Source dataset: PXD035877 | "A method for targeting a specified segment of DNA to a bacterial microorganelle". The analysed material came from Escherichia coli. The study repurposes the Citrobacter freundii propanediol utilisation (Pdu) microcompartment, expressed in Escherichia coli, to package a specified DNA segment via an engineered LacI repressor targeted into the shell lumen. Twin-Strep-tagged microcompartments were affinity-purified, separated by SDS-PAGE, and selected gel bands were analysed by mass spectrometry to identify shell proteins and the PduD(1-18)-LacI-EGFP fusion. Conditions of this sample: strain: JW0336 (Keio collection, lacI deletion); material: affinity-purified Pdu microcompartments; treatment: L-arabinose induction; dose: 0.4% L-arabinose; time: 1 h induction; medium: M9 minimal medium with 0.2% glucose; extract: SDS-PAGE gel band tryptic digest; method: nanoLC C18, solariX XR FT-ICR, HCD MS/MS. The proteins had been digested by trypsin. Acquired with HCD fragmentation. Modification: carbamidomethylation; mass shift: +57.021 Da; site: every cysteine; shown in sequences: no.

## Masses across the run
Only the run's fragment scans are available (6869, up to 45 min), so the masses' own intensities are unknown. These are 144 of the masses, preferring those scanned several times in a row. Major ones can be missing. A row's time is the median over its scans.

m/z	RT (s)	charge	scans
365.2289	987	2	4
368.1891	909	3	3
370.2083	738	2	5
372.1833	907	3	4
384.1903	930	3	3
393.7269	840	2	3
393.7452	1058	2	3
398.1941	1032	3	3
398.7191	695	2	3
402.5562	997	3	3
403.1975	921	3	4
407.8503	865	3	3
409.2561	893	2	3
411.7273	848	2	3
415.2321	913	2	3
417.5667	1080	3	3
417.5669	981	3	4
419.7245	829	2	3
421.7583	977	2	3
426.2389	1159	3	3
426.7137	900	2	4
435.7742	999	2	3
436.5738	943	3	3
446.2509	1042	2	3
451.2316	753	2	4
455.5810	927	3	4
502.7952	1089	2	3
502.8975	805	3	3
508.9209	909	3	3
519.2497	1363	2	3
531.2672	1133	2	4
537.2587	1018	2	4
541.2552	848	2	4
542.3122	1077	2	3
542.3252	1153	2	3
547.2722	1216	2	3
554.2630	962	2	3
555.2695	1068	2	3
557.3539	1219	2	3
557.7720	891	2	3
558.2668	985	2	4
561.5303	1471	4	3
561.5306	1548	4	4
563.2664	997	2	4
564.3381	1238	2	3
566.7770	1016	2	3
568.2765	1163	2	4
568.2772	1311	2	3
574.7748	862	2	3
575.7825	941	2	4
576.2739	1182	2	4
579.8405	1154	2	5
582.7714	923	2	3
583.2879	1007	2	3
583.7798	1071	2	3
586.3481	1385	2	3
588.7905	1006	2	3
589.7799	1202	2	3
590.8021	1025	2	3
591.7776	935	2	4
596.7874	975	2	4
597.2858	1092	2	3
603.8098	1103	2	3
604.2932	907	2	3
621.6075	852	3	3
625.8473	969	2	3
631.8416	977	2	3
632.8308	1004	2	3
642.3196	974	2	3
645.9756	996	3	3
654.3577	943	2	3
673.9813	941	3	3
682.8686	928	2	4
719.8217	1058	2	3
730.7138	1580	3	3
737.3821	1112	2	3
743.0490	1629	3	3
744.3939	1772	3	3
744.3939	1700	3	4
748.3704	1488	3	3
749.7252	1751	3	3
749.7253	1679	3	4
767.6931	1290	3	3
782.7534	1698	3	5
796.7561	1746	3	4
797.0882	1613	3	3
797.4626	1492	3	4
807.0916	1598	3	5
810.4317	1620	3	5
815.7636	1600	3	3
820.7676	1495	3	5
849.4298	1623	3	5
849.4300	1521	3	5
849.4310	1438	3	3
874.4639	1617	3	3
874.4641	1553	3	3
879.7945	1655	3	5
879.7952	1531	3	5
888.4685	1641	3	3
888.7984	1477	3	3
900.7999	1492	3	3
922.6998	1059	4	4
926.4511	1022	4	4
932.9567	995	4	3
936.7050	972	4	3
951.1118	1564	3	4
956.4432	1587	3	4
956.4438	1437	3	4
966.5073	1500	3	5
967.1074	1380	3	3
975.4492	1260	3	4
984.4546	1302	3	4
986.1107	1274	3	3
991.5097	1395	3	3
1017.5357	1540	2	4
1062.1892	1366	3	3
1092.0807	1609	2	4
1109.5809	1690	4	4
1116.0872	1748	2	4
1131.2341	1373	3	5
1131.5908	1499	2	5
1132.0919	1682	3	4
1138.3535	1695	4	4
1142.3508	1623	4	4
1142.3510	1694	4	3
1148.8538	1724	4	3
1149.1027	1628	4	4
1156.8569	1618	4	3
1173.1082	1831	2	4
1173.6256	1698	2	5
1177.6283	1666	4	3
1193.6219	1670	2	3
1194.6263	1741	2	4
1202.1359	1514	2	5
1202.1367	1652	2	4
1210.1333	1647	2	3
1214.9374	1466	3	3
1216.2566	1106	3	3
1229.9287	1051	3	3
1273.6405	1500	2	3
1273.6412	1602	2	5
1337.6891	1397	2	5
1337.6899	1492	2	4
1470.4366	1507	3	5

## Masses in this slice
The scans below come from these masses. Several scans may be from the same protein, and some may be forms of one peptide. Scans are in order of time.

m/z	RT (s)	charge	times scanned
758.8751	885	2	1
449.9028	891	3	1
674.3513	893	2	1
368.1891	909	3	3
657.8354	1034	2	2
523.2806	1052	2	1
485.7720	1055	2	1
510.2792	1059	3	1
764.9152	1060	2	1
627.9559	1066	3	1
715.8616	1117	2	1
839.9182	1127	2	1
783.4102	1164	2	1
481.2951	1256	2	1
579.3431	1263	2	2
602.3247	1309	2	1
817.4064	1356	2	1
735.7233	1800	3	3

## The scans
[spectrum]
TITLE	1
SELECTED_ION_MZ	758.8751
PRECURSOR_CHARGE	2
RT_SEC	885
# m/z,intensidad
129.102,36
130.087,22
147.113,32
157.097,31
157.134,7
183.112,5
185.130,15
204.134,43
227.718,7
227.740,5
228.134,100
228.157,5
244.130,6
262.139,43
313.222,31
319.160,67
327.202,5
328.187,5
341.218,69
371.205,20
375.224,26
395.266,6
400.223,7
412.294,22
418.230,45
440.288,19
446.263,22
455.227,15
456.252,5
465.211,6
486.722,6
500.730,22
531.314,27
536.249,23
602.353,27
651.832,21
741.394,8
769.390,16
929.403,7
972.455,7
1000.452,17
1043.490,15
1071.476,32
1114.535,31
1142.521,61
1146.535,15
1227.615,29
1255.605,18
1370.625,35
Proposed sequence: VDRPTAECAAALDK (0.99)
Peak identities:
- y1, 147.113
- y2, 262.139
- y3, 375.224
- y4, 446.263
- y11, 1146.535
- y12++, 651.832
- b3, 371.205
- b7, 769.390
- b8, 929.403
- b8++, 465.211
- b9, 1000.452
- b9++, 500.730
- b10, 1071.476
- b10++, 536.249
- b11, 1142.521
- b12, 1255.605
- b13, 1370.625
- y1-H2O, 129.102
- y1-NH3, 130.087
- y2-H2O, 244.130
- a9, 972.455
- a10, 1043.490
- a11, 1114.535
- a12, 1227.615
- internal AAAL, 327.202

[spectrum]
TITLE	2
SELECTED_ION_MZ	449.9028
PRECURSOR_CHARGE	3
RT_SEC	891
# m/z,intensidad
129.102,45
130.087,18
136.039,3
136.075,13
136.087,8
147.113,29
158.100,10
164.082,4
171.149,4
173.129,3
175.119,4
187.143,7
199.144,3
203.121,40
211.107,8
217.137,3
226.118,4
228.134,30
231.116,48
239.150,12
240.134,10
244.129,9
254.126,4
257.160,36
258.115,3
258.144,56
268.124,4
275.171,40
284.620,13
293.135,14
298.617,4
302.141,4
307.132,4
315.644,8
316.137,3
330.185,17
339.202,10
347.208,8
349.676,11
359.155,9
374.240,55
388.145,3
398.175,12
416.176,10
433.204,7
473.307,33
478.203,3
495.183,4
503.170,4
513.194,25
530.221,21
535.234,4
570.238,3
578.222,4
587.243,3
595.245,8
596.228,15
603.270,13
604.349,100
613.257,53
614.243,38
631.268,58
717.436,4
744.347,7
Proposed sequence: KDDGNTIMVVQK (0.99)
Peak identities:
- y1, 147.113
- y2, 275.171
- y3, 374.240
- y4, 473.307
- y5, 604.349
- y6, 717.436
- b2, 244.129
- b3, 359.155
- b4, 416.176
- b5, 530.221
- b6, 631.268
- b6++, 316.137
- b7, 744.347
- y1-H2O, 129.102
- y1-NH3, 130.087
- y2-H2O, 257.160
- y2-NH3, 258.144
- b2-H2O, 226.118
- b5-NH3, 513.194
- b6-H2O, 613.257
- b6-NH3, 614.243
- b6-H2O++, 307.132
- a6, 603.270
- internal VV-CO, 171.149
- internal VV, 199.144
- internal MV-CO, 203.121
- internal VQ, 228.134
- internal MV, 231.116
- internal MVV, 330.185
- internal DGNT, 388.145

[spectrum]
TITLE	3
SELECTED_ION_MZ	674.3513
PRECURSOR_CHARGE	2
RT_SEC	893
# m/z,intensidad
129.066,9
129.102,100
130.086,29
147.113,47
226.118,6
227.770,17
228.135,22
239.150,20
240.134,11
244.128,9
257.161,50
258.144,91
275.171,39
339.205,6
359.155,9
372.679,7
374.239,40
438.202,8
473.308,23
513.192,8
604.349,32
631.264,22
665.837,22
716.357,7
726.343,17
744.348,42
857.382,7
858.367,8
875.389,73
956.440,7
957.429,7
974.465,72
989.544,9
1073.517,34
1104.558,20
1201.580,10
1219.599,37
Same neutral mass as scan 2, at another charge and at about the same time. Recurring here: scan 2's b3, b6, b7, y1, y2, y3, y4 and y5.
Proposed sequence: KDDGNTIMVVQK (0.99)
Peak identities:
- y1, 147.113
- y2, 275.171
- y3, 374.239
- y4, 473.308
- y5, 604.349
- y9, 989.544
- y10, 1104.558
- y11, 1219.599
- b2, 244.128
- b3, 359.155
- b6, 631.264
- b7, 744.348
- b7++, 372.679
- b8, 875.389
- b8++, 438.202
- b9, 974.465
- b10, 1073.517
- b11, 1201.580
- y1-H2O, 129.102
- y1-NH3, 130.086
- y2-H2O, 257.161
- y2-NH3, 258.144
- b2-H2O, 226.118
- b5-NH3, 513.192
- b7-H2O, 726.343
- b8-H2O, 857.382
- b8-NH3, 858.367
- b9-H2O, 956.440
- b9-NH3, 957.429
- a7, 716.357
- precursor-NH3++, 665.837
- internal VQ, 228.135

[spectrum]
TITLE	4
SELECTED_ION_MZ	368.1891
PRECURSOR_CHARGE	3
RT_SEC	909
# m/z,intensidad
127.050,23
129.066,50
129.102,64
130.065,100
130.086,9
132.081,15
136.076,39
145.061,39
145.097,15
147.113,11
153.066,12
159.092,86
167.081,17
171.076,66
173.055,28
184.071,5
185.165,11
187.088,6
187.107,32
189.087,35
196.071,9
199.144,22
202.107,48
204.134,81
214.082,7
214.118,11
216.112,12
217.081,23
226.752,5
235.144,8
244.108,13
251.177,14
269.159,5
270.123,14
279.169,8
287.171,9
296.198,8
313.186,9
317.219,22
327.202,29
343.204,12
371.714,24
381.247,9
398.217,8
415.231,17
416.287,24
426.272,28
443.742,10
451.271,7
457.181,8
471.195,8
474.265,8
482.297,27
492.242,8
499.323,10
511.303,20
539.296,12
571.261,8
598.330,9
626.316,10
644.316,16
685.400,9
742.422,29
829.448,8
Proposed sequence: KDENGNQIGK (0.90)
Peak identities:
- y1, 147.113
- y2, 204.134
- y3, 317.219
- b3++, 187.088
- b4++, 244.108
- y1-H2O, 129.102
- y1-NH3, 130.086
- y2-NH3, 187.107

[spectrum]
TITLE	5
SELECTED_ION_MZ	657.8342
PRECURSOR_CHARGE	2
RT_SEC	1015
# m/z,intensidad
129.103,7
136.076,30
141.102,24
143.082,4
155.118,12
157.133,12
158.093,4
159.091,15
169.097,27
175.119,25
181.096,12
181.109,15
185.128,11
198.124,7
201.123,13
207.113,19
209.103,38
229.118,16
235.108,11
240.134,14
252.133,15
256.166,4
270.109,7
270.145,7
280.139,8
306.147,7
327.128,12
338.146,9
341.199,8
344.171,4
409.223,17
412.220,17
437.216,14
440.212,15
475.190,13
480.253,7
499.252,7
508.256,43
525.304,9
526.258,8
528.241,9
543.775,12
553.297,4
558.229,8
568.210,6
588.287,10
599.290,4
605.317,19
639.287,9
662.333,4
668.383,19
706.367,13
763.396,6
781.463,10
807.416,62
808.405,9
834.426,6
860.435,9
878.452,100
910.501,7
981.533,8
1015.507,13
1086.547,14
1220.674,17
Proposed sequence: VEAHATTPFWR (0.99)
Peak identities:
- y1, 175.119
- y4, 605.317
- y5, 706.367
- y7, 878.452
- y8, 1015.507
- y9, 1086.547
- y9++, 543.775
- b2, 229.118
- b4, 437.216
- b5, 508.256
- b8, 807.416
- y1-NH3, 158.093
- y2-NH3, 344.171
- y4-NH3, 588.287
- y7-H2O, 860.435
- y8-H2O++, 499.252
- y10-H2O++, 599.290
- a2, 201.123
- internal AH-CO, 181.109
- internal AH, 209.103
- internal AHA, 280.139
- internal EAH, 338.146
- W immonium, 159.091

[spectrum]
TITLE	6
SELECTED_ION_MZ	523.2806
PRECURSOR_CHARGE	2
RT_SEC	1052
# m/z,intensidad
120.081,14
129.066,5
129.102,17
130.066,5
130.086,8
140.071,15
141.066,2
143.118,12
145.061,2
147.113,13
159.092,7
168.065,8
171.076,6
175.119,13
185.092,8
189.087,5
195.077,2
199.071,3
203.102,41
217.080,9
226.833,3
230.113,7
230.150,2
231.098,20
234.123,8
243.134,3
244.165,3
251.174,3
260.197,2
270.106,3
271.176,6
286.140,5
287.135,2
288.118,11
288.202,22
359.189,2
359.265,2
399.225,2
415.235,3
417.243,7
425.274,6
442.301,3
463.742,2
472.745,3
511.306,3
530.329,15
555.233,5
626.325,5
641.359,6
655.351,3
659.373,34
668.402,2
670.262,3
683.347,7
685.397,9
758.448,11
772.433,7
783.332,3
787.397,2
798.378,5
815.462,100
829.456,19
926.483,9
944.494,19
Proposed sequence: TQ(+0.98)GVELEIR (0.99)
Peak identities:
- y1, 175.119
- y2, 288.202
- y3, 417.243
- y4, 530.329
- y5, 659.373
- y6, 758.448
- y7, 815.462
- y8, 944.494
- b2, 231.098
- b3, 288.118
- y2-NH3, 271.176
- y5-H2O, 641.359
- y7-H2O++, 399.225
- y8-H2O, 926.483
- b3-H2O, 270.106
- a2, 203.102
- internal EL, 243.134
- internal Q(+0.98)GV, 286.140

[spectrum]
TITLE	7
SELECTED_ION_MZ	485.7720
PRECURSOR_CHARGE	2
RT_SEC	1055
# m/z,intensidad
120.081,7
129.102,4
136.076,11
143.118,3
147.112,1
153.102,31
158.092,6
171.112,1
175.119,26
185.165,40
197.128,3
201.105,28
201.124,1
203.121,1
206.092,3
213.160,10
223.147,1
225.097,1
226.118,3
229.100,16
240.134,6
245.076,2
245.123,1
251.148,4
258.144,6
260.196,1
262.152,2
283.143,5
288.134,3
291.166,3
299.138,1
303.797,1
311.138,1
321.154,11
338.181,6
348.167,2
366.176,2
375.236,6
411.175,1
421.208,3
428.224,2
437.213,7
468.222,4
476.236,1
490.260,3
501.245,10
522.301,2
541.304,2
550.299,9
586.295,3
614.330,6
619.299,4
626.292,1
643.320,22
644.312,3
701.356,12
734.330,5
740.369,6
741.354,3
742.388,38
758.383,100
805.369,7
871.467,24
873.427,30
Proposed sequence: VLGSLYYR (0.99)
Peak identities:
- y1, 175.119
- y2, 338.181
- y3, 501.245
- y4, 614.330
- y5, 701.356
- y6, 758.383
- y7, 871.467
- b2, 213.160
- y1-NH3, 158.092
- y2-NH3, 321.154
- y6-H2O, 740.369
- y6-NH3, 741.354
- a2, 185.165
- internal LG-CO, 143.118
- internal LG, 171.112
- internal SL, 201.124
- internal LGS-H2O, 240.134
- internal LGS, 258.144
- internal GSLY, 421.208
- Y immonium, 136.076

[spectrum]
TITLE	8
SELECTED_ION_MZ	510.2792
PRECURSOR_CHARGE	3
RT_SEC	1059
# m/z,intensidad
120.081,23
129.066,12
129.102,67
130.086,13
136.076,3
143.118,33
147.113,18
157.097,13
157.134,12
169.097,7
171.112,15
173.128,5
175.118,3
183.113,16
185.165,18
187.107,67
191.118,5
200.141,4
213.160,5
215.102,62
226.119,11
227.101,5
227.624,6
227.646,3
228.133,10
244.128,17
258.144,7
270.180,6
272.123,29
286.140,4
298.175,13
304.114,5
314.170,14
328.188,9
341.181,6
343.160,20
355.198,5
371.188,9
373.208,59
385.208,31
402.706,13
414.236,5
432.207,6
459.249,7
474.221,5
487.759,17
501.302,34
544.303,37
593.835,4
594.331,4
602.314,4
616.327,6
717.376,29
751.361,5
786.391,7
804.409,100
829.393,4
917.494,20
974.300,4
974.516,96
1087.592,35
Proposed sequence: AGVDVLGISTDKPEK (0.99)
Peak identities:
- y1, 147.113
- y3, 373.208
- y3++, 187.107
- y4, 501.302
- y5, 616.327
- y6, 717.376
- y7, 804.409
- y7++, 402.706
- y8, 917.494
- y8++, 459.249
- y9, 974.516
- y9++, 487.759
- y10, 1087.592
- y10++, 544.303
- y11++, 593.835
- b2, 129.066
- b3, 228.133
- b4, 343.160
- y1-H2O, 129.102
- y1-NH3, 130.086
- y2-H2O, 258.144
- y3-H2O, 355.198
- y7-H2O, 786.391
- a3, 200.141
- internal LG-CO, 143.118
- internal GV, 157.097
- internal LG, 171.112
- internal VL-CO, 185.165
- internal VL, 213.160
- internal VD, 215.102
- internal PE, 227.101
- internal DK, 244.128
- internal VLG, 270.180
- internal GVD, 272.123
- internal STD, 304.114
- internal VDV, 314.170
- internal DVL, 328.188
- internal DKP, 341.181
- internal DVLG, 385.208
- internal STDK, 432.207

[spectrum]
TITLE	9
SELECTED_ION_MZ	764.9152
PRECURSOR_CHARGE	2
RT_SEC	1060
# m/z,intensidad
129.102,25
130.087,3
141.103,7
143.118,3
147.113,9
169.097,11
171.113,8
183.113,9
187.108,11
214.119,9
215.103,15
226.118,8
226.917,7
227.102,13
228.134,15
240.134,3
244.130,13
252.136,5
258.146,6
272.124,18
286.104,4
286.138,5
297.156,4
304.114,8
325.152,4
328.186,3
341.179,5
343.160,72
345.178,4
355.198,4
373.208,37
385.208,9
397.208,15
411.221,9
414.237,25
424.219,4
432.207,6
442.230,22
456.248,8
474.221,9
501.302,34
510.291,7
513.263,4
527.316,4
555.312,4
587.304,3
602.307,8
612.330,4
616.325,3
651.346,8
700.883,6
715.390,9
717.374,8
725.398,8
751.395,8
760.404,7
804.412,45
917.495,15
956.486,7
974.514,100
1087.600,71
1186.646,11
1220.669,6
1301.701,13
The same neutral mass as scan 8, at another charge and at about the same time. Shared peaks include scan 8's y3, y4, y5, y6, y7, y8, y9 and y10.
Proposed sequence: AGVDVLGISTDKPEK (0.99)
Peak identities:
- y1, 147.113
- y3, 373.208
- y4, 501.302
- y5, 616.325
- y6, 717.374
- y7, 804.412
- y8, 917.495
- y9, 974.514
- y10, 1087.600
- y11, 1186.646
- y12, 1301.701
- y12++, 651.346
- y13++, 700.883
- b3, 228.134
- b4, 343.160
- b5, 442.230
- b6, 555.312
- b7, 612.330
- y1-H2O, 129.102
- y1-NH3, 130.087
- y2-H2O, 258.146
- y3-H2O, 355.198
- y9-H2O, 956.486
- b4-H2O, 325.152
- b5-H2O, 424.219
- a5, 414.237
- a6, 527.316
- internal LG-CO, 143.118
- internal LG, 171.113
- internal VD-CO, 187.108
- internal VD, 215.103
- internal PE, 227.102
- internal DK, 244.130
- internal GVD, 272.124
- internal STD-H2O, 286.104
- internal STD, 304.114
- internal DVL, 328.186
- internal DKP, 341.179
- internal TDK, 345.178
- internal DVLG, 385.208
- internal STDK, 432.207

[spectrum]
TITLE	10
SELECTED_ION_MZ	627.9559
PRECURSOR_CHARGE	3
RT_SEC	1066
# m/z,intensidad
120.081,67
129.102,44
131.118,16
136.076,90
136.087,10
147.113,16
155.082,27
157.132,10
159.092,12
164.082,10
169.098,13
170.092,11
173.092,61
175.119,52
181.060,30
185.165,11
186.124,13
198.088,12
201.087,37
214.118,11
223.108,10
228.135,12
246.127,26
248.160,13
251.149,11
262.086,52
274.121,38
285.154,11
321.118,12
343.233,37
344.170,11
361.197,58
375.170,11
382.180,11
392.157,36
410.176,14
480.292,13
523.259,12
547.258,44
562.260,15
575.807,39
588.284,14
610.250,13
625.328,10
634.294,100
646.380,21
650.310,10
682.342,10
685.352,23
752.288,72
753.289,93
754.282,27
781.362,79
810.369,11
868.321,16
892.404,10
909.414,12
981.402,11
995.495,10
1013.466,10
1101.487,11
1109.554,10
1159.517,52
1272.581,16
Proposed sequence: AEGSQHISYQFSGEWR (0.99)
Peak identities:
- y1, 175.119
- y2, 361.197
- y4, 547.258
- y5, 634.294
- y6, 781.362
- y7, 909.414
- y9, 1159.517
- y10, 1272.581
- b2, 201.087
- b6, 610.250
- b8, 810.369
- b10, 1101.487
- y2-NH3, 344.170
- y6-H2O++, 382.180
- y7-NH3, 892.404
- a2, 173.092
- internal HI, 251.149
- internal GSQH, 410.176
- F immonium, 120.081
- Y immonium, 136.076
- W immonium, 159.092

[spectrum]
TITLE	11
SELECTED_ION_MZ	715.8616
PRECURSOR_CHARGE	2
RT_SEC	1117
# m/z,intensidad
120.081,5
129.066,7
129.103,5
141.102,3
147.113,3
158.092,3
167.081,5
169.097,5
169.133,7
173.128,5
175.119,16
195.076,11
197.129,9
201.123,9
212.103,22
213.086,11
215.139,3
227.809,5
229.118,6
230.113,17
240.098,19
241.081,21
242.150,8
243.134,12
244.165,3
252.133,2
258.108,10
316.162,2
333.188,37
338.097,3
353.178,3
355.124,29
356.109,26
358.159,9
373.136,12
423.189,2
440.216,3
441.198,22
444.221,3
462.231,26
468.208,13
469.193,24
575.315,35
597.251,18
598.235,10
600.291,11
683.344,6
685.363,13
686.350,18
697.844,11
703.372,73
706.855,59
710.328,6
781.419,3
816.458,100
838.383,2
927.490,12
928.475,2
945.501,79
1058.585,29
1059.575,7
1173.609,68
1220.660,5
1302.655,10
Proposed sequence: QEDLEIQLEGTR (0.99)
Peak identities:
- y1, 175.119
- y3, 333.188
- y4, 462.231
- y5, 575.315
- y6, 703.372
- y7, 816.458
- y8, 945.501
- y9, 1058.585
- y10, 1173.609
- y11, 1302.655
- b2, 258.108
- b3, 373.136
- y1-NH3, 158.092
- y3-NH3, 316.162
- y4-H2O, 444.221
- y6-H2O, 685.363
- y6-NH3, 686.350
- y8-H2O, 927.490
- y8-NH3, 928.475
- b2-H2O, 240.098
- b2-NH3, 241.081
- b3-H2O, 355.124
- b3-NH3, 356.109
- b4-H2O, 468.208
- b4-NH3, 469.193
- b5-H2O, 597.251
- b5-NH3, 598.235
- a2, 230.113
- precursor-H2O++, 706.855
- internal DL-CO, 201.123
- internal LE-CO, 215.139
- internal DL, 229.118
- internal IQ, 242.150
- internal LE, 243.134
- internal EDL, 358.159

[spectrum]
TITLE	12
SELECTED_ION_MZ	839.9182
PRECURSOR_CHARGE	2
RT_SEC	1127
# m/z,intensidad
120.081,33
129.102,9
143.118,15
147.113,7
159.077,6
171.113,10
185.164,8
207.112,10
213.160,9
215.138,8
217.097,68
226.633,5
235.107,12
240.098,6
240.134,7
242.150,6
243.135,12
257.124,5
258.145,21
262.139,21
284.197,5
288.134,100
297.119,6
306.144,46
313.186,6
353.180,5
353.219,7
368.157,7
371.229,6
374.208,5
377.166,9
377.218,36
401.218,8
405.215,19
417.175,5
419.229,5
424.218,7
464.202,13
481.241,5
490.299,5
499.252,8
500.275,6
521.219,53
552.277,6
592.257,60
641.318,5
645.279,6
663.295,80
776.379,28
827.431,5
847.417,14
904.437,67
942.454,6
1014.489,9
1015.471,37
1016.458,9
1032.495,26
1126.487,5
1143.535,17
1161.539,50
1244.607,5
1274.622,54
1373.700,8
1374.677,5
Proposed sequence: FSAVLEQGAIAAGSDDK (0.99)
Peak identities:
- y1, 147.113
- y2, 262.139
- y3, 377.166
- y4, 464.202
- y5, 521.219
- y6, 592.257
- y7, 663.295
- y8, 776.379
- y9, 847.417
- y10, 904.437
- y11, 1032.495
- y12, 1161.539
- y13, 1274.622
- y14, 1373.700
- b2, 235.107
- b3, 306.144
- b4, 405.215
- y1-H2O, 129.102
- y7-H2O, 645.279
- y11-H2O, 1014.489
- y11-NH3, 1015.471
- y12-H2O, 1143.535
- b2-H2O, 217.097
- b3-H2O, 288.134
- a2, 207.112
- a4, 377.218
- internal AV-CO, 143.118
- internal SA, 159.077
- internal AV, 171.113
- internal VL-CO, 185.164
- internal VL, 213.160
- internal LE-CO, 215.138
- internal SAV-H2O, 240.134
- internal GAI, 242.150
- internal LE, 243.135
- internal QGA, 257.124
- internal SAV, 258.145
- internal AVL, 284.197
- internal GAIA, 313.186
- internal SAVL, 371.229
- F immonium, 120.081

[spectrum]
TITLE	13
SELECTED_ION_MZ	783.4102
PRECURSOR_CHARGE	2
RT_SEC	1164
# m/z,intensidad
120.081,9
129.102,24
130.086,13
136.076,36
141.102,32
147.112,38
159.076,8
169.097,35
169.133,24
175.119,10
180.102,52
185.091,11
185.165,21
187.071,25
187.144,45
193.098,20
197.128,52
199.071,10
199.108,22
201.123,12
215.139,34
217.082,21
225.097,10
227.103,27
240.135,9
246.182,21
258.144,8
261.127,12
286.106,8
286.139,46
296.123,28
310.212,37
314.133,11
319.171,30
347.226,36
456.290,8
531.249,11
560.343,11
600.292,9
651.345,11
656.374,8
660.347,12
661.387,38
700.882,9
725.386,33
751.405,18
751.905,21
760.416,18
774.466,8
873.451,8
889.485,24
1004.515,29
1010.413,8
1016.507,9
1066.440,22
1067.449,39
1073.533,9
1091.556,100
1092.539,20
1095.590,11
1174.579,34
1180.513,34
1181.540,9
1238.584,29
Proposed sequence: LTLM(+15.99)SDDLTNVTVK (0.99)
Peak identities:
- y1, 147.112
- y2, 246.182
- y3, 347.226
- y5, 560.343
- y6, 661.387
- y7, 774.466
- y8, 889.485
- y9, 1004.515
- y10, 1091.556
- y11, 1238.584
- b2, 215.139
- y1-H2O, 129.102
- y1-NH3, 130.086
- y10-H2O, 1073.533
- b2-H2O, 197.128
- b3-H2O, 310.212
- a2, 187.144
- precursor-CH4SO++, 751.405
- precursor-CH4SO++ isotope, 751.905
Further peaks fit a co-eluting peptide: GEVVLGDEFSPDGSR [z=2] - y1 175.119, b2 187.071, b3 286.139, y3 319.171, y5 531.249, y10 1066.440

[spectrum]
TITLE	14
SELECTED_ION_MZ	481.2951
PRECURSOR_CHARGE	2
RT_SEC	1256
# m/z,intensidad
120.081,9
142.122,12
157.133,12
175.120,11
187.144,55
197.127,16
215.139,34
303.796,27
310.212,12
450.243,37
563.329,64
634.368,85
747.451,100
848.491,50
Proposed sequence: ITLALAGFR (0.99)
Peak identities:
- y1, 175.120
- y4, 450.243
- y5, 563.329
- y6, 634.368
- y7, 747.451
- y8, 848.491
- b2, 215.139
- b2-H2O, 197.127
- b3-H2O, 310.212
- a2, 187.144
- F immonium, 120.081

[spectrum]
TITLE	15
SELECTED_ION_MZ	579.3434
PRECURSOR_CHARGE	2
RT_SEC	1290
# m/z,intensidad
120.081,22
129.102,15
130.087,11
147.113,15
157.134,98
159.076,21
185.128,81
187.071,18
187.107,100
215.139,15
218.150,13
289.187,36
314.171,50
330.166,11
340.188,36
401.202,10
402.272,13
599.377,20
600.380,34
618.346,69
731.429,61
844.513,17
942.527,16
Proposed sequence: ALEIISELAAK (0.99)
Peak identities:
- y1, 147.113
- y2, 218.150
- y3, 289.187
- y4, 402.272
- y6, 618.346
- y7, 731.429
- y8, 844.513
- b2, 185.128
- b3, 314.171
- y1-H2O, 129.102
- y1-NH3, 130.087
- a2, 157.134
- internal ISE, 330.166
- internal SELA, 401.202

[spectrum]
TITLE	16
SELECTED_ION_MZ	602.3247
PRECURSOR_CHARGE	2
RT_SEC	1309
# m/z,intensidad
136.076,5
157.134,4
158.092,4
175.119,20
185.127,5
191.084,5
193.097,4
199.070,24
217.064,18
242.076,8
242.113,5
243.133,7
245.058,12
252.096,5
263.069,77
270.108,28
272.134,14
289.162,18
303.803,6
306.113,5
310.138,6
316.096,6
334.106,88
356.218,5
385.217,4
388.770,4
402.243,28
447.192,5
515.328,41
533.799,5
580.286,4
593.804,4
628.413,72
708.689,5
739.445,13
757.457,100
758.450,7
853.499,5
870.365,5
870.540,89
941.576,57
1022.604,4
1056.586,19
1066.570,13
Proposed sequence: M(+15.99)DALELLINR (0.99)
Peak identities:
- y1, 175.119
- y2, 289.162
- y3, 402.243
- y4, 515.328
- y5, 628.413
- y6, 757.457
- y7, 870.540
- y8, 941.576
- b2, 263.069
- b3, 334.106
- b4, 447.192
- y1-NH3, 158.092
- y2-NH3, 272.134
- y3-NH3, 385.217
- y6-H2O, 739.445
- b2-CH4SO, 199.070
- b2-H2O, 245.058
- b3-CH4SO, 270.108
- b3-H2O, 316.096
- a3, 306.113
- precursor-NH3++, 593.804
- internal AL-CO, 157.134
- internal AL, 185.127
- internal LE, 243.133
- internal LEL, 356.218

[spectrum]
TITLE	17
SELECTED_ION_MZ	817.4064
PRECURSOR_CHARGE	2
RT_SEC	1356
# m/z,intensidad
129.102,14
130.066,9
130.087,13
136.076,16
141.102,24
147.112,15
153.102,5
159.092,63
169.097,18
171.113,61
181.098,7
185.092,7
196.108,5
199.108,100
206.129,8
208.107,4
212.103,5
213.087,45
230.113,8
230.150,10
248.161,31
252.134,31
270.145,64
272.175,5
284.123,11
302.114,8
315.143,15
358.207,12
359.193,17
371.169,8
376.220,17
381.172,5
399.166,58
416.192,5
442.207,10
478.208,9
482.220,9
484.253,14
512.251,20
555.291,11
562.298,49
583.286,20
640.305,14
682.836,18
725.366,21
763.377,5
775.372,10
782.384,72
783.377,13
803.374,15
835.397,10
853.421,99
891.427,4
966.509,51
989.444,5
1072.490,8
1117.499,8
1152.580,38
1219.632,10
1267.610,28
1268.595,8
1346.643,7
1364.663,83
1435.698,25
Proposed sequence: TPAPDWLAGYWQTK (0.99)
Peak identities:
- y1, 147.112
- y2, 248.161
- y3, 376.220
- y4, 562.298
- y5, 725.366
- y6, 782.384
- y7, 853.421
- y8, 966.509
- y9, 1152.580
- y10, 1267.610
- y11, 1364.663
- y11++, 682.836
- y12, 1435.698
- b2, 199.108
- b3, 270.145
- b5, 482.220
- y1-H2O, 129.102
- y1-NH3, 130.087
- y2-H2O, 230.150
- y3-H2O, 358.207
- y3-NH3, 359.193
- y11-H2O, 1346.643
- b2-H2O, 181.098
- b3-H2O, 252.134
- b7-H2O, 763.377
- b9-H2O, 891.427
- a2, 171.113
- internal PA-CO, 141.102
- internal PA, 169.097
- internal PD-CO, 185.092
- internal QT-H2O, 212.103
- internal PD, 213.087
- internal QT, 230.113
- internal APD, 284.123
- internal DW, 302.114
- internal WQ, 315.143
- internal PDW, 399.166
- internal WQT, 416.192
- internal YWQ, 478.208
- internal PDWL, 512.251
- internal PDWLA, 583.286
- internal PDWLAG, 640.305
- Y immonium, 136.076
- W immonium, 159.092

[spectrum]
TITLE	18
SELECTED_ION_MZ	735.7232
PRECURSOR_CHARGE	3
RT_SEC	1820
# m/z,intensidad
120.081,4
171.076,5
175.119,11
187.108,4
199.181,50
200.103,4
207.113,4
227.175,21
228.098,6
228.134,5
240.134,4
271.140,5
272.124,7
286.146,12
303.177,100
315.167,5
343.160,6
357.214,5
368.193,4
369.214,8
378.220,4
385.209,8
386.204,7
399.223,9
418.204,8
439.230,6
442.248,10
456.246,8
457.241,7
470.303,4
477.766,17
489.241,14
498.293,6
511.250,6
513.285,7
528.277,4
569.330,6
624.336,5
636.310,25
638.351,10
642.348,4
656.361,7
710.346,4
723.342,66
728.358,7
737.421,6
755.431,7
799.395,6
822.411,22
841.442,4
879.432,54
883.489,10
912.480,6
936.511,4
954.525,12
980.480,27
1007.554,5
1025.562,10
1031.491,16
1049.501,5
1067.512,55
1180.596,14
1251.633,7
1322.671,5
Proposed sequence: not identified

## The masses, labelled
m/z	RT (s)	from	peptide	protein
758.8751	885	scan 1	VDRPTAECAAALDK	yedD
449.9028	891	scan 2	KDDGNTIMVVQK	slyB
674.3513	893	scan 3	KDDGNTIMVVQK	slyB
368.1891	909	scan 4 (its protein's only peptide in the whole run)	KDENGNQIGK	yffS (rests on one peptide)
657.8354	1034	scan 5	VEAHATTPFWR	ycdY
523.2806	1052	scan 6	TQ(+0.98)GVELEIR	slyB
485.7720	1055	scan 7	VLGSLYYR	ycdY
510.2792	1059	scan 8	AGVDVLGISTDKPEK	bcp
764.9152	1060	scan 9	AGVDVLGISTDKPEK	bcp
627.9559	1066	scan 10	AEGSQHISYQFSGEWR	yfeY
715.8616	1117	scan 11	QEDLEIQLEGTR	ibpB
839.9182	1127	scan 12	FSAVLEQGAIAAGSDDK	ydjA
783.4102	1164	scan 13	LTLM(+15.99)SDDLTNVTVK	yedD
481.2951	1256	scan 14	ITLALAGFR	ibpB
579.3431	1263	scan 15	ALEIISELAAK	ptsN
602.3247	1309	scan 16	M(+15.99)DALELLINR	ydjA
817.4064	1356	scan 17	TPAPDWLAGYWQTK	yedD
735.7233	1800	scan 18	unlabelled	-

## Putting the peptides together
- Scans 1, 13 and 17: 3 peptides of Uncharacterized lipoprotein YedD (yedD, P31063). These scans cover residues 28-41, 80-93 and 116-129 of its 137 residues.
- Scans 2, 3 and 6: 2 peptides of Outer membrane lipoprotein SlyB (slyB, P0A906). These scans cover residues 109-129 of its 155 residues.
- Scans 5 and 7: 2 peptides of Chaperone protein YcdY (ycdY, P75915). These scans cover residues 10-17 and 151-161 of its 184 residues.
- Scans 11 and 14: 2 peptides of Small heat shock protein IbpB (ibpB, Q8XC04). These scans cover residues 47-67 of its 142 residues.
- Scans 12 and 16: 2 peptides of Putative NAD(P)H nitroreductase YdjA (ydjA, P0ACY2). These scans cover residues 1-10 and 58-74 of its 183 residues.